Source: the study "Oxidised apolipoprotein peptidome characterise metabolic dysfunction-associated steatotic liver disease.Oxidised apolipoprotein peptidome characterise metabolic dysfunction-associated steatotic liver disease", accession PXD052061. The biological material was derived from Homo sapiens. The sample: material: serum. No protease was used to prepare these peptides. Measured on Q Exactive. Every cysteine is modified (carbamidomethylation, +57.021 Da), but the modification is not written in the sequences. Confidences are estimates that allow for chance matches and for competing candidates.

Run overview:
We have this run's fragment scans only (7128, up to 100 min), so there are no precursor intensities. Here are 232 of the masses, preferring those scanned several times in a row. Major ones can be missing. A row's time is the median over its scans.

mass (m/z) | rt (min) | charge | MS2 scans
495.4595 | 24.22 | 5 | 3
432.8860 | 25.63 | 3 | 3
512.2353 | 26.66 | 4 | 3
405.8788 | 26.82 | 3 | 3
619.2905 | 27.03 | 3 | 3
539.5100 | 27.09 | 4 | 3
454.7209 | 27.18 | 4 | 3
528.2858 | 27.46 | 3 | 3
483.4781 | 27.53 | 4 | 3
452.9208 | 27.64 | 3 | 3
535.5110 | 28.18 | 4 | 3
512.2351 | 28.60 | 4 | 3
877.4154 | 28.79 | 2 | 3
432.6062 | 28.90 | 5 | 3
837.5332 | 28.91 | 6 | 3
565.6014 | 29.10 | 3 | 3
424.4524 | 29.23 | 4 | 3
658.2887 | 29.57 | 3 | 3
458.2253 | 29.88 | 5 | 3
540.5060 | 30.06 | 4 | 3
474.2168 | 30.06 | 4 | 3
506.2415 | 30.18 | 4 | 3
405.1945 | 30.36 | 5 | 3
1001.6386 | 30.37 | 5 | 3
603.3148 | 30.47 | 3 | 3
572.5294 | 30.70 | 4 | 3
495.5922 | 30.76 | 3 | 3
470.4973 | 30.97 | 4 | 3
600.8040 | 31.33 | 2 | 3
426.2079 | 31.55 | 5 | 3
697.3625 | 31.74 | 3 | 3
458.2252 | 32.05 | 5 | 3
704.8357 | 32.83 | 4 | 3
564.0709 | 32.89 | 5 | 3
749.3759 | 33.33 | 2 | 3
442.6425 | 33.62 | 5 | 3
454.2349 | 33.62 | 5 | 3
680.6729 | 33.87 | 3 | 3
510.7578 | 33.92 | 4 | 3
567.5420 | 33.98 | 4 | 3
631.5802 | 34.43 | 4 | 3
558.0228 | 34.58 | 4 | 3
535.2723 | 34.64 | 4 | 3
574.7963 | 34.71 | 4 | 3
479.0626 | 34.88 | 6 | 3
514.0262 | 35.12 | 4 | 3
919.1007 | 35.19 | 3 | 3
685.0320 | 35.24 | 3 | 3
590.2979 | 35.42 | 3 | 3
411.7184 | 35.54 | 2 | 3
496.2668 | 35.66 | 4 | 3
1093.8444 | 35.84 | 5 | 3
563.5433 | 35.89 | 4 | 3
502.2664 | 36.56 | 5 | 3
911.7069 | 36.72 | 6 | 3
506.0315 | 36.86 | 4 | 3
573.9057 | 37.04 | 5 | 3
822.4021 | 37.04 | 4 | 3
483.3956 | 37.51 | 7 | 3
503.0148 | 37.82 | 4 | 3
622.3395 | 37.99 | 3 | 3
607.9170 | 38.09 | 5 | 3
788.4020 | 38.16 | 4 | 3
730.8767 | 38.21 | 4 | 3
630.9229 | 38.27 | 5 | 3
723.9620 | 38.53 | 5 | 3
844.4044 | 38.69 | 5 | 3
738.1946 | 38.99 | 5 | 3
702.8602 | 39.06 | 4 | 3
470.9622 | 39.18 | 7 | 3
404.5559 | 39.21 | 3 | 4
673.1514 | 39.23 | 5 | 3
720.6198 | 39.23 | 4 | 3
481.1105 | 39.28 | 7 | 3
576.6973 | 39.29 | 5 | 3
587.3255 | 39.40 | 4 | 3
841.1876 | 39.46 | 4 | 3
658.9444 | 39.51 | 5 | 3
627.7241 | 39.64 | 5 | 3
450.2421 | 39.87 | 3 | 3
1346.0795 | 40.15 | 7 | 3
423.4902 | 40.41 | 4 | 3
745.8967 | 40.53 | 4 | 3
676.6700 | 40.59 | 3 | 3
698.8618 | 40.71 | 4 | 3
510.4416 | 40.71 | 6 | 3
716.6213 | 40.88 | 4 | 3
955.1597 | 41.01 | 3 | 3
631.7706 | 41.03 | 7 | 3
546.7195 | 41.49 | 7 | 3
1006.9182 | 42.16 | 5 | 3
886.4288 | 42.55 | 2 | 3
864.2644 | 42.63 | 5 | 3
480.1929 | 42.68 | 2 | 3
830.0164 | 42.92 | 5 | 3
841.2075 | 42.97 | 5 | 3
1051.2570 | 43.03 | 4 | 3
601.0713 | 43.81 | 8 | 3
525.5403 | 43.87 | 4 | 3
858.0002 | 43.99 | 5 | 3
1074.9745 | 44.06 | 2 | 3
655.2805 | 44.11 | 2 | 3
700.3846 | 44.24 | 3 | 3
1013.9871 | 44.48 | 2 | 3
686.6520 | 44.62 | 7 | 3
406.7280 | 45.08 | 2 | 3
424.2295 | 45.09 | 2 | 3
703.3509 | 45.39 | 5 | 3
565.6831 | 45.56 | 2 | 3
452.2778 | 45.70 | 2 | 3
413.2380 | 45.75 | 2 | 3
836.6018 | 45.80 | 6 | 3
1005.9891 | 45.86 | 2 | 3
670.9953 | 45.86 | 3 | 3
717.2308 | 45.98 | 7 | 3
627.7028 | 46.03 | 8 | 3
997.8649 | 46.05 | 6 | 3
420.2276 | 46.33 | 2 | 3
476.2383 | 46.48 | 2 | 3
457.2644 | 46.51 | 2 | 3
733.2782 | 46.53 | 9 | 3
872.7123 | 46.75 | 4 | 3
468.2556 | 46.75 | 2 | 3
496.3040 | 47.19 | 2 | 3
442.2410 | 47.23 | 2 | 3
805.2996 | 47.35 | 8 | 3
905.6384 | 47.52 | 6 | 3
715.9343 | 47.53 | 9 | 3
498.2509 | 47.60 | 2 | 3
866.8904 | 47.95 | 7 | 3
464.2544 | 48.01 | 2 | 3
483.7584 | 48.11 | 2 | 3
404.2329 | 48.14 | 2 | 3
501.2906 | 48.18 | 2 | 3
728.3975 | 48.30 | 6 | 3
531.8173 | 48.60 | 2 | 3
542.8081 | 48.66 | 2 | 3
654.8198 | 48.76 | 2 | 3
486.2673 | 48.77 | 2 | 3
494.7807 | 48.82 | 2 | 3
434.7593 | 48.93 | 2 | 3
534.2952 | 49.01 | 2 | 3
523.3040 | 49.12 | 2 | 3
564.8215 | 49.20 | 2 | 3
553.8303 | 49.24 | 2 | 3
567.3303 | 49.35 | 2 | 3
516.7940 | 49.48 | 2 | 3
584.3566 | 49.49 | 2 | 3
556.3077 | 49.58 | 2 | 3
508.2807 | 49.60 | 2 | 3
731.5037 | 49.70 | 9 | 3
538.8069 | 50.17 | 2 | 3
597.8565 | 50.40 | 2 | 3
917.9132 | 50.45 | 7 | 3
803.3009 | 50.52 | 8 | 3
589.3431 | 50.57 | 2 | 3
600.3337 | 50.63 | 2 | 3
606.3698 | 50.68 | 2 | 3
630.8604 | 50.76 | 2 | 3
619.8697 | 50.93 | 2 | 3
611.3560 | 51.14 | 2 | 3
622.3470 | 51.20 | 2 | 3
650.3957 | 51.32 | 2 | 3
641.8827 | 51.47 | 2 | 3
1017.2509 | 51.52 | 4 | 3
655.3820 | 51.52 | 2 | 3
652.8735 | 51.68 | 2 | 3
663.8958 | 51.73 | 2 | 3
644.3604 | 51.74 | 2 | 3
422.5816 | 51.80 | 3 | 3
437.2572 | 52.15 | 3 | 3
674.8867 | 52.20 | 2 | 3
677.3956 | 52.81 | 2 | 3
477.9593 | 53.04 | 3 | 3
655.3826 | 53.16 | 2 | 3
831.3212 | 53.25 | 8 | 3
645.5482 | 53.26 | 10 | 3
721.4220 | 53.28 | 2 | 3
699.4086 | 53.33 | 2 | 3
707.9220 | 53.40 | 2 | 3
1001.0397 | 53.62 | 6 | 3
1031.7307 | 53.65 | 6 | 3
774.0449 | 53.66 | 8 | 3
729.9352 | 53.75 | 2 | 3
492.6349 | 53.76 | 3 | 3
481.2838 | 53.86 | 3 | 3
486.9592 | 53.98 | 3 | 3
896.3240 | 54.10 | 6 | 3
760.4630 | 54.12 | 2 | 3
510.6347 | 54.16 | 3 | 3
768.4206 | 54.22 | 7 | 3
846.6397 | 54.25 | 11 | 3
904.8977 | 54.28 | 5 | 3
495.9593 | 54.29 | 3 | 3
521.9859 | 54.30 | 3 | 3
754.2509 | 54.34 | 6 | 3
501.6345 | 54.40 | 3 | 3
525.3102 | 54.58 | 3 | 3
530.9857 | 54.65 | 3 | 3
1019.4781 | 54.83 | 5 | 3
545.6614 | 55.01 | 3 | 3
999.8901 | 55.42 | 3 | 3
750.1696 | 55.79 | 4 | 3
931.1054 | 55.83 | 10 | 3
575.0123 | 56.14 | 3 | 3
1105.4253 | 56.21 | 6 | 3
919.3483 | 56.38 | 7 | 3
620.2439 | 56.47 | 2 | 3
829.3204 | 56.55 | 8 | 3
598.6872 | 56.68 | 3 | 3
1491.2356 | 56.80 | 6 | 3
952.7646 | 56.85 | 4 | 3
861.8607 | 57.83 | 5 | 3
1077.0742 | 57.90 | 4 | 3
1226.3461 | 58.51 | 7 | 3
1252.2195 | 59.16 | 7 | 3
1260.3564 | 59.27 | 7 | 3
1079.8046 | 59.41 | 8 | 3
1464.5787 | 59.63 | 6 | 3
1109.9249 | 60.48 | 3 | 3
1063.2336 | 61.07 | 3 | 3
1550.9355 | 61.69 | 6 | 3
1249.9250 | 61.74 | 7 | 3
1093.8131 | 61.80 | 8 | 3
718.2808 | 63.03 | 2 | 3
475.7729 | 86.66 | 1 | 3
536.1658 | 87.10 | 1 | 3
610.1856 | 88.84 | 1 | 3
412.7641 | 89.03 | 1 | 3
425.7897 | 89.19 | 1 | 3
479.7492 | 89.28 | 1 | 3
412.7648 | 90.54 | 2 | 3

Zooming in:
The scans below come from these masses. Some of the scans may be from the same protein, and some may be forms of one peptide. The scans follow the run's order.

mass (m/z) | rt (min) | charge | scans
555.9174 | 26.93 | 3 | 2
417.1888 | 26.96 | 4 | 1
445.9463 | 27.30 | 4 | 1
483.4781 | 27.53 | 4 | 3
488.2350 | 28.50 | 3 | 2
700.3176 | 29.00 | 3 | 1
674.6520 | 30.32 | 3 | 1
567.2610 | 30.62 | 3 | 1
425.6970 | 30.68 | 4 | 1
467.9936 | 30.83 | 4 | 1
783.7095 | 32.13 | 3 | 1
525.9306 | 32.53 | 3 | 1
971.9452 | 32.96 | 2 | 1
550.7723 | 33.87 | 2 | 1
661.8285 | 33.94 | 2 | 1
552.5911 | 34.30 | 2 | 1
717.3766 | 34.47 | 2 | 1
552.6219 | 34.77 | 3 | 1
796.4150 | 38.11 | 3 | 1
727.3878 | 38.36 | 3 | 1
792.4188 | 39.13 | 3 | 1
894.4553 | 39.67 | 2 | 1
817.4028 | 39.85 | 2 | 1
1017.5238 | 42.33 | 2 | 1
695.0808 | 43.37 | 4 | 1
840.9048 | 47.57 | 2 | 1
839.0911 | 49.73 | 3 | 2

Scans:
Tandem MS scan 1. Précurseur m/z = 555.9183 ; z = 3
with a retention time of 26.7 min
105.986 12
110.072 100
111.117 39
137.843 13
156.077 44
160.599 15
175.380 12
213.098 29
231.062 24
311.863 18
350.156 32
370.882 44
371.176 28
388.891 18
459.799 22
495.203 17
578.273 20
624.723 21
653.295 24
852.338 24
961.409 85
Assignment: DDLEHQGGHVLDHGH
Chance of being right: 99%
What each peak is:
110.072 immonium H
156.077 y1
213.098 y2
231.062 b2
350.156 y3
495.203 b9^2+
578.273 y5
653.295 y12-NH3^2+
852.338 b8

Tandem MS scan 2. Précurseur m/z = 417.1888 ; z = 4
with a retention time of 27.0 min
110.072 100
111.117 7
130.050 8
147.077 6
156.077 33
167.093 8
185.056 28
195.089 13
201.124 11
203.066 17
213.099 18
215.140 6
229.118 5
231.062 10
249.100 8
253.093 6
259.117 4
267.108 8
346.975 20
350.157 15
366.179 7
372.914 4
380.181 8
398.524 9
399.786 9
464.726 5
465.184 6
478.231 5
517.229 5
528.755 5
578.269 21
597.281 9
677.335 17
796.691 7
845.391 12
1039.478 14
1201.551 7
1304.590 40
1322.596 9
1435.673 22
Same neutral mass as scan 1, in a different charge state and at about the same time. The peaks in common include scan 1's b2, y1, y2, y3 and y5.
Assignment: DDLEHQGGHVLDHGH
Chance of being right: 99%
What each peak is:
110.072 immonium H
156.077 y1
195.089 y2-H2O
201.124 DL-CO internal
203.066 a2
213.099 y2
229.118 DL internal
231.062 b2
249.100 EH-H2O internal
253.093 DH internal
267.108 EH internal
350.157 y3
366.179 LDH internal
398.524 y11^3+
464.726 y9^2+
465.184 y4
528.755 y10^2+
578.269 y5
597.281 y11^2+
677.335 y6
1039.478 y10-NH3
1201.551 b11
1304.590 y12-H2O
1322.596 y12
1435.673 y13

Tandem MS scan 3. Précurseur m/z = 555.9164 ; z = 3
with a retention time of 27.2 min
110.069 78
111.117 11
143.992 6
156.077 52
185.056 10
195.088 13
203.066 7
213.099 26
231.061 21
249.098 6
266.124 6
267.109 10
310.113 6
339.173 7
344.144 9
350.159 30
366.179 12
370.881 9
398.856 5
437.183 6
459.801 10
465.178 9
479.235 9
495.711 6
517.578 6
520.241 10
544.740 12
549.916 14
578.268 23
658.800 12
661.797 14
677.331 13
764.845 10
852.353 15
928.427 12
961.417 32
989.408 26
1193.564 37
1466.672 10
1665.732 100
Same neutral mass as scan 2, at another charge and at about the same time. The peaks in common include scan 2's b2, y1, y2, y3, y4, y5 and y6.
Assignment: DDLEHQGGHVLDHGH
Chance of being right: 99%
What each peak is:
110.069 immonium H
156.077 y1
195.088 y2-H2O
203.066 a2
213.099 y2
231.061 b2
249.098 EH-H2O internal
266.124 HQ internal
267.109 EH internal
310.113 DHG internal
339.173 y6^2+
344.144 b3
350.159 y3
366.179 LDH internal
465.178 y4
479.235 y13^3+
517.578 y14^3+
520.241 y10-NH3^2+
544.740 b10^2+
549.916 p-H2O^3+
578.268 y5
658.800 b12^2+
661.797 y12^2+
677.331 y6
852.353 b8
928.427 y9
961.417 a9
989.408 b9
1193.564 y11
1665.732 p

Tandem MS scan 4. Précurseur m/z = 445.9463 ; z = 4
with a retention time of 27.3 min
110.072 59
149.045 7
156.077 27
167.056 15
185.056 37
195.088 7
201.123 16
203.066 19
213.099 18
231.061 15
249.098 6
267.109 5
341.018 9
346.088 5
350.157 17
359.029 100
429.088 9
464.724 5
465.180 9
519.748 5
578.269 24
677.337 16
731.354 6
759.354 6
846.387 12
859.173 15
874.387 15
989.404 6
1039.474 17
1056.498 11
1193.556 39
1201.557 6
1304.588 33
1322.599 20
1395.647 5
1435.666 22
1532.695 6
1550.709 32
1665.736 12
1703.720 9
Relative to scan 1, the neutral mass is about 115.02 Da heavier. The peaks in common include scan 1's b2, y1, y2, y3 and y5.
Assignment: DDDLEHQGGHVLDHGH
Chance of being right: 99%
What each peak is:
110.072 immonium H
156.077 y1
195.088 y2-H2O
203.066 a2
213.099 y2
231.061 b2
249.098 EH-H2O internal
267.109 EH internal
346.088 b3
350.157 y3
464.724 y9^2+
465.180 y4
519.748 y10-H2O^2+
578.269 y5
677.337 y6
1039.474 y10-NH3
1056.498 y10
1193.556 y11
1304.588 y12-H2O
1322.599 y12
1532.695 y14-H2O
1550.709 y14
1665.736 y15

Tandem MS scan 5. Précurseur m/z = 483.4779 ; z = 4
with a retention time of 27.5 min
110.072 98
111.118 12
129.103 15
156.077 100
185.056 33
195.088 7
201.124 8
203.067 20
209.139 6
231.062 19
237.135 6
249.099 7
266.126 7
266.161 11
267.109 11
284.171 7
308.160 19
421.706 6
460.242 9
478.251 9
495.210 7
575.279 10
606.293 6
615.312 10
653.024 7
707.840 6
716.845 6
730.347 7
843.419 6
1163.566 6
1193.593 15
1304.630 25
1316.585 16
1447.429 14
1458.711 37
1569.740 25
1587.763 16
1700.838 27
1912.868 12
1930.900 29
Against scan 1, this peptide measures about 265.15 Da heavier. Recurring here: scan 1's b2, b9^2+ and y1. Moved by the same mass: that scan's y2 to 478.251 (y4 here), y3 to 615.312 (y5 here), y5 to 843.419 (y7 here).
Assignment: DDLEHQGGHVLDHGHKH
Chance of being right: 99%
What each peak is:
110.072 immonium H
156.077 y1
195.088 GH internal
203.067 a2
209.139 HV-CO internal
231.062 b2
237.135 HV internal
249.099 EH-H2O internal
266.126 HQ internal
266.161 y2-H2O
267.109 EH internal
284.171 y2
308.160 y5^2+
460.242 y4-H2O
478.251 y4
495.210 b9^2+
615.312 y5
730.347 y6
843.419 y7
1193.593 y11
1304.630 y12-NH3
1316.585 b12
1458.711 y13
1569.740 y14-H2O
1587.763 y14
1700.838 y15
1930.900 p

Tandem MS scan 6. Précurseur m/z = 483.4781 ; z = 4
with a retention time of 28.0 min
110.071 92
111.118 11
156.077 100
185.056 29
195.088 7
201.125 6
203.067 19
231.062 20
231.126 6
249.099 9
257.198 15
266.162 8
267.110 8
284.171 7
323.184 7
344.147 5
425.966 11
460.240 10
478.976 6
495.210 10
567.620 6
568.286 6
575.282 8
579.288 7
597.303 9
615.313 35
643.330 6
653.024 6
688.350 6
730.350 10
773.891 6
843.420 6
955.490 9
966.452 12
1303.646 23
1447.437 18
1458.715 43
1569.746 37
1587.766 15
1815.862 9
Same precursor as scan 5. Recurring here: scan 5's b2, b9^2+, y1, y2, y5, y7, y13 and y14.
Assignment: DDLEHQGGHVLDHGHKH
Chance of being right: 99%
What each peak is:
110.071 immonium H
156.077 y1
195.088 GH internal
203.067 a2
231.062 b2
249.099 EH-H2O internal
266.162 y2-H2O
267.110 EH internal
284.171 y2
323.184 GHK internal
344.147 b3
425.966 y15^4+
460.240 y4-H2O
478.976 p-H2O^4+
495.210 b9^2+
567.620 y15^3+
597.303 y11^2+
615.313 y5
843.420 y7
1303.646 y12-H2O
1458.715 y13
1569.746 y14-H2O
1587.766 y14
1815.862 y16

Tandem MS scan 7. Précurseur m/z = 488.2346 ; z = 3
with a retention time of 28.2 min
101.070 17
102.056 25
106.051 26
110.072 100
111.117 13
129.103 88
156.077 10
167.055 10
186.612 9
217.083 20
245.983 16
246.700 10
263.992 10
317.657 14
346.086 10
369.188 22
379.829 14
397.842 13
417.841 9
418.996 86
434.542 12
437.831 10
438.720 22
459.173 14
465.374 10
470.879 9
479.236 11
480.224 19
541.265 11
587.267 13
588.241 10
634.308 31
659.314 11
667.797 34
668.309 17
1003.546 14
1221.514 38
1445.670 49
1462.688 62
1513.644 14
Assignment: KLDDDLEHQGGHV
Chance of being right: 90%
What each peak is:
101.070 immonium Q
102.056 immonium E
110.072 immonium H
317.657 y6^2+
346.086 DDD internal
369.188 y4
438.720 y8^2+
459.173 LDDD internal
480.224 y5-NH3
587.267 b5
634.308 y6
667.797 y12^2+
1221.514 y11
1462.688 p

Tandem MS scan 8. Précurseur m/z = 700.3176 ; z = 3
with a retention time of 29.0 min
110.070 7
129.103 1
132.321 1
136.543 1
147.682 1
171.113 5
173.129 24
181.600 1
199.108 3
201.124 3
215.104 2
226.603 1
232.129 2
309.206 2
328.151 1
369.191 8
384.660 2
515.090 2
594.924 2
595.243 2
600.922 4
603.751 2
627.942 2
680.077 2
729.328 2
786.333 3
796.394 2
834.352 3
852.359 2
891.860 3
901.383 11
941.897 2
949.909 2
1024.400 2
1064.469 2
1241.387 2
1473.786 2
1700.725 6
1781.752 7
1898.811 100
Assignment: SLPTEDCENEKEQAVHNV
Chance of being right: 90%
What each peak is:
110.070 immonium H
171.113 AV internal
173.129 a2
199.108 PT internal
201.124 b2
215.104 y2-NH3
232.129 y2
328.151 PTE internal
369.191 y3
786.333 y13^2+
796.394 y7
901.383 y15^2+
949.909 y16^2+
1700.725 y14
1898.811 y16

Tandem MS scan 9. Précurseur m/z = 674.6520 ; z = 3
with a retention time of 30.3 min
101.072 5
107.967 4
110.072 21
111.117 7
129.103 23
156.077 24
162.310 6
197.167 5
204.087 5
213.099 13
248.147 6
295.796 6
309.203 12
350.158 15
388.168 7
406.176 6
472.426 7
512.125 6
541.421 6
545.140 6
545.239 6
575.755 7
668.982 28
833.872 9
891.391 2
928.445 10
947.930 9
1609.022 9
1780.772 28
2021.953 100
Against scan 4, this peptide measures about 241.18 Da heavier. The peaks in common include that scan's y1, y2 and y3.
Assignment: KLDDDLEHQGGHVLDHGH
Chance of being right: 90%
What each peak is:
101.072 immonium Q
110.072 immonium H
156.077 y1
213.099 y2
350.158 y3
668.982 p-NH3^3+
928.445 y9
1780.772 y16
2021.953 p

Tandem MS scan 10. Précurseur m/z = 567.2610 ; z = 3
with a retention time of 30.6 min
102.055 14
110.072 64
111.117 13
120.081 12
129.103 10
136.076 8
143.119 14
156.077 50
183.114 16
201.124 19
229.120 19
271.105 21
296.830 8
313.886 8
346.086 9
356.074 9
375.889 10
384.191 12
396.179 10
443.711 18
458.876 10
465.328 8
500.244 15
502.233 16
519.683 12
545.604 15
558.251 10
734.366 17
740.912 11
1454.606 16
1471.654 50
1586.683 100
Assignment: LDDDLEHQGGHVLDH
Chance of being right: 99%
What each peak is:
102.055 immonium E
110.072 immonium H
156.077 y1
201.124 a2
229.120 b2
271.105 y2
384.191 y3
500.244 y9^2+
734.366 y7
1471.654 y13
1586.683 y14

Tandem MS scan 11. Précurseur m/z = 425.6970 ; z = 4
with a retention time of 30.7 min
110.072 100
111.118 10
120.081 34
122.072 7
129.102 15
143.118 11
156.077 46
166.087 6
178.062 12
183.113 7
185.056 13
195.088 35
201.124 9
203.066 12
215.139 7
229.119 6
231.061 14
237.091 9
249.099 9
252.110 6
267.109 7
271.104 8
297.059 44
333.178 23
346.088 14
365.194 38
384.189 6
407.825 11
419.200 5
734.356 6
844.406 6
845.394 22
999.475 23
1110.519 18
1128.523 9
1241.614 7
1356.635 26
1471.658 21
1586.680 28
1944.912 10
Same neutral mass as scan 10, at another charge and at about the same time. Recurring here: that scan's b2, y1, y2, y3, y7, y13 and y14.
Assignment: LDDDLEHQGGHVLDH
Chance of being right: 99%
What each peak is:
110.072 immonium H
156.077 y1
195.088 GH internal
201.124 a2
203.066 DD-CO internal
229.119 b2
231.061 DD internal
249.099 EH-H2O internal
252.110 GGH internal
267.109 EH internal
271.104 y2
346.088 DDD internal
384.189 y3
734.356 y7
844.406 y8-H2O
845.394 y8-NH3
999.475 y9
1110.519 y10-H2O
1128.523 y10
1241.614 y11
1356.635 y12
1471.658 y13
1586.680 y14

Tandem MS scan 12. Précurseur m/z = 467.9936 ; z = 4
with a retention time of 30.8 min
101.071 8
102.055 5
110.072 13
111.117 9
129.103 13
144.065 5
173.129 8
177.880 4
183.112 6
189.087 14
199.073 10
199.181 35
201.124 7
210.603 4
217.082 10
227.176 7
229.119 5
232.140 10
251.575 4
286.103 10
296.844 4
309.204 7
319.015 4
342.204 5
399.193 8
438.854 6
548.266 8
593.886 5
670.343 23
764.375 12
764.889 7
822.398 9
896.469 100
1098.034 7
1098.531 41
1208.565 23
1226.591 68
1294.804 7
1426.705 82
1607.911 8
Assignment: LLDTSIQSDHREIEGR
Chance of being right: 99%
What each peak is:
101.071 immonium Q
102.055 immonium E
110.072 immonium H
173.129 SI-CO internal
183.112 SI-H2O internal
189.087 TS internal
199.073 DT-H2O internal
199.181 a2
201.124 SI internal
217.082 DT internal
227.176 b2
229.119 LD internal
232.140 y2
342.204 b3
548.266 y14^3+
670.343 y11^2+
764.375 y13^2+
896.469 y7
1098.531 y9
1208.565 y10-H2O
1226.591 y10
1426.705 y12

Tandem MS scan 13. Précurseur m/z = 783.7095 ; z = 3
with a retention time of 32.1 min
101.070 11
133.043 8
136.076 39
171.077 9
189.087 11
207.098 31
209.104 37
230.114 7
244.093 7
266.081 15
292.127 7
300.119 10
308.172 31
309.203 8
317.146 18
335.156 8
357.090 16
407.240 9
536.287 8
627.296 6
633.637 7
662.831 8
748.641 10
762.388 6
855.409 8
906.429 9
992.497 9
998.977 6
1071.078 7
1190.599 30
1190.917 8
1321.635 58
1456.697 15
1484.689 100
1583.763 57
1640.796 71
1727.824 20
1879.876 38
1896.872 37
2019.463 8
Assignment: AHVVEGNREPTMYVGSTSVQTS
Chance of being right: 99%
What each peak is:
101.070 immonium Q
136.076 immonium Y
189.087 y2-H2O
207.098 y2
209.104 b2
230.114 QT internal
308.172 b3
317.146 y3-H2O
335.156 y3
407.240 b4
536.287 b5
855.409 b16-H2O^2+
906.429 b17-NH3^2+
992.497 b9
998.977 b19-H2O^2+
1190.599 b11
1321.635 b12
1456.697 a13
1484.689 b13
1583.763 b14
1640.796 b15
1727.824 b16

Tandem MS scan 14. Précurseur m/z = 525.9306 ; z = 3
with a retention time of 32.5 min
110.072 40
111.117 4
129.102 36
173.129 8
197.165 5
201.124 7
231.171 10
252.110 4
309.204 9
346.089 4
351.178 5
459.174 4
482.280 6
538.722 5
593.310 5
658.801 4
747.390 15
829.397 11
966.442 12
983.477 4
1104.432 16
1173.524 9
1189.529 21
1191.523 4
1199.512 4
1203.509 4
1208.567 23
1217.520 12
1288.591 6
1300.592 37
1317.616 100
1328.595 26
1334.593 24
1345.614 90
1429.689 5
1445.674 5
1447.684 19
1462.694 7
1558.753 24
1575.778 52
Compared with scan 7, the neutral mass is about 113.09 Da heavier. Moved by the same mass: that scan's y4 to 482.280 (y5 here), y6 to 747.390 (y7 here), y11 to 1334.593 (y12 here).
Assignment: KLDDDLEHQGGHVL
Chance of being right: 99%
What each peak is:
110.072 immonium H
231.171 y2
252.110 GGH internal
346.089 DDD internal
351.178 GGHV internal
459.174 LDDD internal
482.280 y5
593.310 y6-NH3
658.801 y12-H2O^2+
747.390 y7
829.397 b7
966.442 b8
1191.523 b11-NH3
1208.567 b11
1317.616 a12
1328.595 b12-NH3
1334.593 y12
1345.614 b12
1429.689 y13-H2O
1447.684 y13
1575.778 p

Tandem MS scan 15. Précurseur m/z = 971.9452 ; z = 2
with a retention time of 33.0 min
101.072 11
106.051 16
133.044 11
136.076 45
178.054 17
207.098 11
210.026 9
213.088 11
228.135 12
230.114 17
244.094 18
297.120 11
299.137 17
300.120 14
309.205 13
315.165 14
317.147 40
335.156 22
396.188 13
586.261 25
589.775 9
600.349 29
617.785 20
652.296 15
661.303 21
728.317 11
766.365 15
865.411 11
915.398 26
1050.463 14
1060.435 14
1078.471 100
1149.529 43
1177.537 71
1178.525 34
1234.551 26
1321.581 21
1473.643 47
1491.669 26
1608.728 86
Relative to scan 13, the neutral mass is about 406.23 Da lighter. Recurring here: scan 13's y2 and y3. Moved by the same mass: scan 13's b9 to 586.261 (b5 here), b12 to 915.398 (b8 here), b13 to 1078.471 (b9 here), b14 to 1177.537 (b10 here), b15 to 1234.551 (b11 here).
Assignment: EGNREPTMYVGSTSVQTS
Chance of being right: 99%
What each peak is:
101.072 immonium Q
106.051 y1
136.076 immonium Y
207.098 y2
228.135 VQ internal
230.114 QT internal
315.165 SVQ internal
317.147 y3-H2O
335.156 y3
586.261 b5
617.785 b11^2+
652.296 b12-H2O^2+
661.303 b12^2+
766.365 y8
865.411 y9
915.398 b8
1060.435 b9-H2O
1078.471 b9
1177.537 b10
1234.551 b11
1321.581 b12
1491.669 b14-H2O
1608.728 b15

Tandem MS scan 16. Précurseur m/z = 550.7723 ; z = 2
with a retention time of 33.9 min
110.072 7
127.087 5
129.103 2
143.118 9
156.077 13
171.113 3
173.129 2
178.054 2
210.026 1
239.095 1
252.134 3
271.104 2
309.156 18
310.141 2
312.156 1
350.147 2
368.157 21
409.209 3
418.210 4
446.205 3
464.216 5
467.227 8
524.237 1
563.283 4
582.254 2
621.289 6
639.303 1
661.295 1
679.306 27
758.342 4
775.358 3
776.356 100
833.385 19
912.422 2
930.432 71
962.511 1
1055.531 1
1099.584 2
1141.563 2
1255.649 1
Assignment: GLPGPPDVPDH
Chance of being right: 99%
What each peak is:
110.072 immonium H
143.118 a2
156.077 y1
171.113 b2
252.134 PGP internal
271.104 y2
310.141 PPD internal
312.156 PDV internal
350.147 y3-H2O
368.157 y3
409.209 PPDV internal
464.216 PGPPD internal
467.227 y4
524.237 PDVPD internal
563.283 PGPPDV internal
582.254 y5
621.289 PPDVPD internal
661.295 y6-H2O
679.306 y6
758.342 y7-H2O
776.356 y7
833.385 y8
912.422 y9-H2O
930.432 y9

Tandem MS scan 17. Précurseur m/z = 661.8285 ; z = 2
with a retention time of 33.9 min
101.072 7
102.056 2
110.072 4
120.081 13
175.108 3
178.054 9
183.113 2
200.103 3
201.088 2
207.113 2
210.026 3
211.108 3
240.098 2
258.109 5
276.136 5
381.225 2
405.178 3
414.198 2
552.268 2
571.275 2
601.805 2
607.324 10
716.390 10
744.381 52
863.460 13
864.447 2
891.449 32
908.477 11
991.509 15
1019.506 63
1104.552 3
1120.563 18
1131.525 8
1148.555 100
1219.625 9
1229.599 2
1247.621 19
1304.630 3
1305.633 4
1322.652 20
Assignment: (pyro)-QLRPEHFQEVG
Chance of being right: 98%
What each peak is:
101.072 immonium Q
102.056 immonium E
110.072 immonium H
120.081 immonium F
175.108 y2
207.113 b2-H2O
240.098 QE-H2O internal
258.109 QE internal
276.136 FQ internal
381.225 b3
405.178 FQE internal
414.198 y4-H2O
607.324 b5
716.390 a6
744.381 b6
863.460 a7
891.449 b7
991.509 a8
1019.506 b8
1120.563 a9
1131.525 b9-NH3
1148.555 b9
1219.625 a10
1229.599 b10-H2O
1247.621 b10
1322.652 p

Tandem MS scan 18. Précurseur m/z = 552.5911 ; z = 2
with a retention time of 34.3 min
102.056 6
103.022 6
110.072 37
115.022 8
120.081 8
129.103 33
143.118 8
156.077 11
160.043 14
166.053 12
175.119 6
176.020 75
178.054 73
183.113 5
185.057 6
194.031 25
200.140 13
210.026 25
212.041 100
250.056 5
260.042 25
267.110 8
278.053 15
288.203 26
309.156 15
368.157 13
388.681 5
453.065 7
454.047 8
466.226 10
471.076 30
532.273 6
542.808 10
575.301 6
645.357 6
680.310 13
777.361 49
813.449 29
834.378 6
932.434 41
Assignment: not identified

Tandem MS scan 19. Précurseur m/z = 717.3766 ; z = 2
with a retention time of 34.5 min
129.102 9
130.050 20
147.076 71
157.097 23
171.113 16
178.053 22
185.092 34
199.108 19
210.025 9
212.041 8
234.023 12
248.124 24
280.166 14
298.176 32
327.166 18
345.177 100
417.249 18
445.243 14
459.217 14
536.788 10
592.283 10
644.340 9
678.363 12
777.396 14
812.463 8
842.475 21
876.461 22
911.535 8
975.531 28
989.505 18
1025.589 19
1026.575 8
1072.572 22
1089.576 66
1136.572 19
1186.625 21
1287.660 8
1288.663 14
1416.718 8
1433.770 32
Assignment: SPLFM(ox)GKVVNPTQ
Chance of being right: 99%
What each peak is:
130.050 y1-NH3
147.076 y1
157.097 a2
171.113 PT-CO internal
185.092 b2
199.108 PT internal
248.124 y2
280.166 b3-H2O
298.176 b3
327.166 y3-H2O
345.177 y3
417.249 a4
445.243 b4
459.217 y4
592.283 b5
644.340 b12^2+
777.396 b7
812.463 b8-CH4SO
842.475 y8
876.461 b8
911.535 b9-CH4SO
975.531 b9
989.505 y9
1072.572 y10-CH4SO
1089.576 b10
1136.572 y10
1186.625 b11

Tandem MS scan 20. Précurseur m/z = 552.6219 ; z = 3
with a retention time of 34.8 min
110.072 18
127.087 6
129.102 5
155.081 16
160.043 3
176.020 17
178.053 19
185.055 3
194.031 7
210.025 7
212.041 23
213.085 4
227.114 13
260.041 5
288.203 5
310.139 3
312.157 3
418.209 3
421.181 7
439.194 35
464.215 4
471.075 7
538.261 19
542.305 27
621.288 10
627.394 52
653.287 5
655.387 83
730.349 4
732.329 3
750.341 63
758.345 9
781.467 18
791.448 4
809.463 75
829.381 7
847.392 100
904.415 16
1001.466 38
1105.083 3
Assignment: SRQLGLPGPPDVPDHA
Chance of being right: 99%
What each peak is:
110.072 immonium H
127.087 PG-CO internal
155.081 PG internal
213.085 PD internal
227.114 y2
310.139 PPD internal
312.157 PDV internal
421.181 y4-H2O
439.194 y4
464.215 PGPPD internal
538.261 y5
542.305 b5
621.288 PPDVPD internal
627.394 a6
653.287 y6
655.387 b6
732.329 y7-H2O
750.341 y7
781.467 a8
791.448 b8-H2O
809.463 b8
829.381 y8-H2O
847.392 y8
904.415 y9
1001.466 y10

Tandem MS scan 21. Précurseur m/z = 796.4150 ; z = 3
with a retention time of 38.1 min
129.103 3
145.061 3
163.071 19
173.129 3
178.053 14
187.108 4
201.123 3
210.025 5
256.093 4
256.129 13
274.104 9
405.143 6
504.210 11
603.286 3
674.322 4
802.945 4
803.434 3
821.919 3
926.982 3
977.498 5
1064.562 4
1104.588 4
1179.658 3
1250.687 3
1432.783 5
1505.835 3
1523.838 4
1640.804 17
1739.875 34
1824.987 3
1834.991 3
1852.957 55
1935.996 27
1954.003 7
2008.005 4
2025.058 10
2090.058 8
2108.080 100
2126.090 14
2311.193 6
Assignment: GSEMVVAGKLQDRGPDVLTATVSG
Chance of being right: 99%
What each peak is:
145.061 b2
163.071 y2
173.129 TV-CO internal
187.108 VS internal
201.123 TV internal
256.093 b3-H2O
274.104 b3
405.143 b4
504.210 b5
603.286 b6
674.322 b7
926.982 b18^2+
977.498 b19^2+
1640.804 b16
1739.875 b17
1852.957 b18
1935.996 b19-H2O
1954.003 b19
2008.005 b20-NH3
2025.058 b20
2108.080 b21-H2O
2126.090 b21

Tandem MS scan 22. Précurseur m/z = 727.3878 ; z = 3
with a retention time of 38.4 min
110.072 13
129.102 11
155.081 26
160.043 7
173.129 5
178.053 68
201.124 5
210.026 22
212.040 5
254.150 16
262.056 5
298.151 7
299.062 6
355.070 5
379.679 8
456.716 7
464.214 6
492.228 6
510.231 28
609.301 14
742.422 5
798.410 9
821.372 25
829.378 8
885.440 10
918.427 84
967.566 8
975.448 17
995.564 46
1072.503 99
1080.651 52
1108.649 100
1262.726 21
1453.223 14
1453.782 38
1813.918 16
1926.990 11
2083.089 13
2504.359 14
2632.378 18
Assignment: PGVLSSRQLGLPGPPDVPDHAA
Chance of being right: 99%
What each peak is:
110.072 immonium H
155.081 b2
173.129 LS-CO internal
201.124 LS internal
254.150 b3
298.151 y3
464.214 PGPPD internal
510.231 y5
609.301 y6
821.372 y8
918.427 y9
967.566 a10
975.448 y10
995.564 b10
1072.503 y11
1080.651 a11
1108.649 b11
1262.726 b13
1813.918 y18
1926.990 y19
2083.089 y21

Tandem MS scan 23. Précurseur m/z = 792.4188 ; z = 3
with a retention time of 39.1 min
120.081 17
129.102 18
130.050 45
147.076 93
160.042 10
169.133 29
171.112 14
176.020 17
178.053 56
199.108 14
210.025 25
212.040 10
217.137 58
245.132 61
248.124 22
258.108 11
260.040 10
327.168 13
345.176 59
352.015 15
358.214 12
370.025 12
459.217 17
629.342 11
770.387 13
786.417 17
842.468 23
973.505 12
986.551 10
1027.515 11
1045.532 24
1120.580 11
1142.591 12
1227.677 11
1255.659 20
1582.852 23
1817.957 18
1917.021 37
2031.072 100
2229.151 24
Against scan 19, this peptide measures about 941.50 Da heavier. Shared peaks include that scan's y1, y2, y3, y4 and y8. Moved by the same mass: that scan's b8 to 1817.957 (b16 here), b9 to 1917.021 (b17 here), b10 to 2031.072 (b18 here).
Assignment: LMIEQNTKSPLFMGKVVNPTQ
Chance of being right: 99%
What each peak is:
120.081 immonium F
130.050 y1-NH3
147.076 y1
171.112 PT-CO internal
199.108 PT internal
217.137 a2
245.132 b2
248.124 y2
258.108 EQ internal
327.168 y3-H2O
345.176 y3
358.214 b3
459.217 y4
786.417 p-H2O^3+
842.468 y8
973.505 y9
1027.515 b9-H2O
1045.532 b9
1120.580 y10
1142.591 b10
1227.677 a11
1255.659 b11
1817.957 b16
1917.021 b17
2031.072 b18
2229.151 b20

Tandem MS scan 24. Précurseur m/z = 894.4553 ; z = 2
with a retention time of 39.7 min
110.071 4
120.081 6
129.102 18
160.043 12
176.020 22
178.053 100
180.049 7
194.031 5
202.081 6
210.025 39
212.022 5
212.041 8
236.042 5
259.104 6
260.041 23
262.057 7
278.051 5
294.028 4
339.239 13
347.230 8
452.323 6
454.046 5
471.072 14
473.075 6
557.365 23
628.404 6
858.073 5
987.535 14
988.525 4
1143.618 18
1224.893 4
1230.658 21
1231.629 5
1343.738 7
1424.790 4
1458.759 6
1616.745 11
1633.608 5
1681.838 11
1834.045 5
Assignment: SNGADLSGVTEEAPLKLS
Chance of being right: 99%
What each peak is:
202.081 b2
259.104 b3
339.239 PLK internal
347.230 y3
452.323 PLKL internal
557.365 y5
628.404 y6
987.535 y9
1143.618 y11
1230.658 y12
1343.738 y13
1458.759 y14

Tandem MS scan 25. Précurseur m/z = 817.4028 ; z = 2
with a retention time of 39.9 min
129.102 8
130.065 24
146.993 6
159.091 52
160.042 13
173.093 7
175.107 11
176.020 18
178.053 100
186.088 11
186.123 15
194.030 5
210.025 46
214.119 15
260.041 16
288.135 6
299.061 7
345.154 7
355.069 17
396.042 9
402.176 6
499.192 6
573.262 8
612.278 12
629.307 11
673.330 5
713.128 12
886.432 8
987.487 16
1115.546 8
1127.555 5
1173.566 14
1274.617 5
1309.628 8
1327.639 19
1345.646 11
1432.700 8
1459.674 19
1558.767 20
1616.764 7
Assignment: TGWGNLKETWTANVG
Chance of being right: 99%
What each peak is:
159.091 immonium W
175.107 y2
345.154 b3
402.176 b4
499.192 b5-NH3
612.278 b6-NH3
629.307 b6
673.330 b12^2+
886.432 b8
987.487 b9
1173.566 b10
1274.617 b11
1327.639 b12-H2O
1345.646 b12
1459.674 b13
1558.767 b14

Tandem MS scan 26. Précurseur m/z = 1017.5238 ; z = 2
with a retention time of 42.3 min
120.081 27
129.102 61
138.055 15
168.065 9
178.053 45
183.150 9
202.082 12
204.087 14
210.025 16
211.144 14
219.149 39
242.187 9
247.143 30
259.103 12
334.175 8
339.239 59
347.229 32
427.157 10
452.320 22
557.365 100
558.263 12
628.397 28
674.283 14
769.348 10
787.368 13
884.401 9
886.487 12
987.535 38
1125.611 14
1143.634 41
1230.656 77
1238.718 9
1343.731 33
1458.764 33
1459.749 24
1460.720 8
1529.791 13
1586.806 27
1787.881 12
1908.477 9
Against scan 24, the neutral mass is about 246.14 Da heavier. The peaks in common include scan 24's y3, y5, y6, y9, y11, y12, y13 and y14.
Assignment: VFSNGADLSGVTEEAPLKLS
Chance of being right: 99%
What each peak is:
120.081 immonium F
183.150 PL-CO internal
202.082 SN internal
211.144 PL internal
219.149 a2
242.187 LK internal
247.143 b2
259.103 SNG internal
334.175 b3
339.239 PLK internal
347.229 y3
452.320 PLKL internal
557.365 y5
558.263 b6-H2O
628.397 y6
674.283 b7-NH3
787.368 b8-NH3
886.487 y8
987.535 y9
1125.611 y11-H2O
1143.634 y11
1230.656 y12
1343.731 y13
1458.764 y14
1529.791 y15
1586.806 y16
1787.881 y18

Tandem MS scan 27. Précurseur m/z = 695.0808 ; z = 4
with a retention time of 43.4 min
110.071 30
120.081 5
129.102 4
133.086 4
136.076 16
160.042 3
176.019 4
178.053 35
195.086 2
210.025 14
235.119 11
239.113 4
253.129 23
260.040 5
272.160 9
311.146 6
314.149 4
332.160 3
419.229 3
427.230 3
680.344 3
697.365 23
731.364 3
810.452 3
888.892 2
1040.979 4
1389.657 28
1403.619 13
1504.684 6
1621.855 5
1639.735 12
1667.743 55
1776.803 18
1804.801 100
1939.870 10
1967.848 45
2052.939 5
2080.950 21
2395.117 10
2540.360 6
Assignment: (pyro)-QDRFFTREPQDTYHYLPFSLPH
Chance of being right: 90%
What each peak is:
110.071 immonium H
120.081 immonium F
136.076 immonium Y
235.119 y2-H2O
253.129 y2
314.149 PFS-H2O internal
332.160 PFS internal
697.365 y6
810.452 y7
1040.979 b16^2+
1403.619 b11
1504.684 b12
1667.743 b13
1776.803 a14
1804.801 b14
1939.870 a15
1967.848 b15
2080.950 b16

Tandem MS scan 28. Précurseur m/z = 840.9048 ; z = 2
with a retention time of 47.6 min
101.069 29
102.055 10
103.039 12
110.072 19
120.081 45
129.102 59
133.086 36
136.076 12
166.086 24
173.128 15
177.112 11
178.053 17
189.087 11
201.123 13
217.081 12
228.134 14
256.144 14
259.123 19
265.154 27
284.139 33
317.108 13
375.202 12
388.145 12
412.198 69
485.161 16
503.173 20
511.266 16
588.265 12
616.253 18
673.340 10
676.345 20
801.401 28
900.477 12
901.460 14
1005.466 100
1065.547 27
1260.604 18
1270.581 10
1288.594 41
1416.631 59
Assignment: GGSDADIKNFPWQVF
Chance of being right: 99%
What each peak is:
120.081 immonium F
166.086 y1
228.134 QV internal
256.144 PW-CO internal
265.154 y2
284.139 PW internal
317.108 b4
375.202 y3-H2O
388.145 b5
412.198 PWQ internal
485.161 b6-H2O
503.173 b6
511.266 PWQV internal
588.265 a7
616.253 b7
676.345 y5
1005.466 b10
1065.547 y8
1260.604 a12
1270.581 b12-H2O
1288.594 b12

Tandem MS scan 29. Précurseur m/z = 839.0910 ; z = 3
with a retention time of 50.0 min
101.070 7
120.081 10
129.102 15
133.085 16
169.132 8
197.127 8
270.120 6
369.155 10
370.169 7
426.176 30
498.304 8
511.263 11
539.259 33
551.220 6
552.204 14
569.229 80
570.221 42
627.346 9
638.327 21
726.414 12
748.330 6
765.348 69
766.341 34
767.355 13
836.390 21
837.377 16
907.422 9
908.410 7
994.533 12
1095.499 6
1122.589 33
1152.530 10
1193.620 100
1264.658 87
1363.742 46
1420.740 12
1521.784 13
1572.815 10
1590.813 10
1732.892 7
Assignment: ESLHAKIDEAVAVLQAHQAMEQP
Chance of being right: 60%
Also possible: something else, probability 40%
What each peak is:
101.070 immonium Q
539.259 b10-NH3^2+
1152.530 y10
1193.620 b11
1264.658 b12
1363.742 b13

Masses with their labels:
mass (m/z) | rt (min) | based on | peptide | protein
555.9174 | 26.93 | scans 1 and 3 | DDLEHQGGHVLDHGH | KNG1
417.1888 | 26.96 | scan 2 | DDLEHQGGHVLDHGH | KNG1
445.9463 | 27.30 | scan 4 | DDDLEHQGGHVLDHGH | KNG1
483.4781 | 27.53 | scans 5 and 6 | DDLEHQGGHVLDHGHKH | KNG1
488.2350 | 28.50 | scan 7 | KLDDDLEHQGGHV | KNG1
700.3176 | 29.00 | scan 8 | SLPTEDCENEKEQAVHNV | APOF
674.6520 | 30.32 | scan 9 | KLDDDLEHQGGHVLDHGH | KNG1
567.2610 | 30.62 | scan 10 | LDDDLEHQGGHVLDH | KNG1
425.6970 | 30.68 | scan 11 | LDDDLEHQGGHVLDH | KNG1
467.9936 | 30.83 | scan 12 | LLDTSIQSDHREIEGR | PCSK9
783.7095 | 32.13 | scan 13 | AHVVEGNREPTMYVGSTSVQTS | C1S
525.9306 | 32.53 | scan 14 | KLDDDLEHQGGHVL | KNG1
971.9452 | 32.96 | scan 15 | EGNREPTMYVGSTSVQTS | C1S
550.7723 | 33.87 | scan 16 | GLPGPPDVPDH | ITIH4
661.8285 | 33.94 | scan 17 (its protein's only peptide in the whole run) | (pyro)-QLRPEHFQEVG | ECM1 (rests on one peptide)
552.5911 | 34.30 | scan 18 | unlabelled | -
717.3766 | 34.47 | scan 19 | SPLFM(ox)GKVVNPTQ | SERPINA1
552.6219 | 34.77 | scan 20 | SRQLGLPGPPDVPDHA | ITIH4
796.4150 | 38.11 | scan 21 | GSEMVVAGKLQDRGPDVLTATVSG | ITIH4
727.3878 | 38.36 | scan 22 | PGVLSSRQLGLPGPPDVPDHAA | ITIH4
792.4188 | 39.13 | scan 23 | LMIEQNTKSPLFMGKVVNPTQ | SERPINA1
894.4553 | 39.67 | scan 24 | SNGADLSGVTEEAPLKLS | SERPINA1
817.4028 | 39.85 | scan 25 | TGWGNLKETWTANVG | F2
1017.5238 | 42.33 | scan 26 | VFSNGADLSGVTEEAPLKLS | SERPINA1
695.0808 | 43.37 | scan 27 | (pyro)-QDRFFTREPQDTYHYLPFSLPH | CLU
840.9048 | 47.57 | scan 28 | GGSDADIKNFPWQVF | C1S
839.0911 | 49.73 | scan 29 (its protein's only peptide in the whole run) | ESLHAKIDEAVAVLQAHQAMEQP (uncertain) | PABPC1L, if the peptide is right (rests on one peptide)

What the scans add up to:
- Scans 1, 2, 3, 4, 5, 6, 7, 9, 10, 11 and 14: 7 peptides of Kininogen-1 (KNG1, P01042). These scans cover residues 478-497 of its 644 residues.
- Scans 13, 15 and 28: 3 peptides of Complement C1s subcomponent (C1S, P09871). These scans cover residues 440-454 and 474-495 of its 688 residues.
- Scans 16, 20, 21 and 22: 4 peptides of Inter-alpha-trypsin inhibitor heavy chain H4 (ITIH4, Q14624). These scans cover residues 488-511 and 662-683 of its 930 residues.
- Scans 19, 23, 24 and 26: 4 peptides of Alpha-1-antitrypsin (SERPINA1, P01009). These scans cover residues 335-354 and 397-417 of its 418 residues.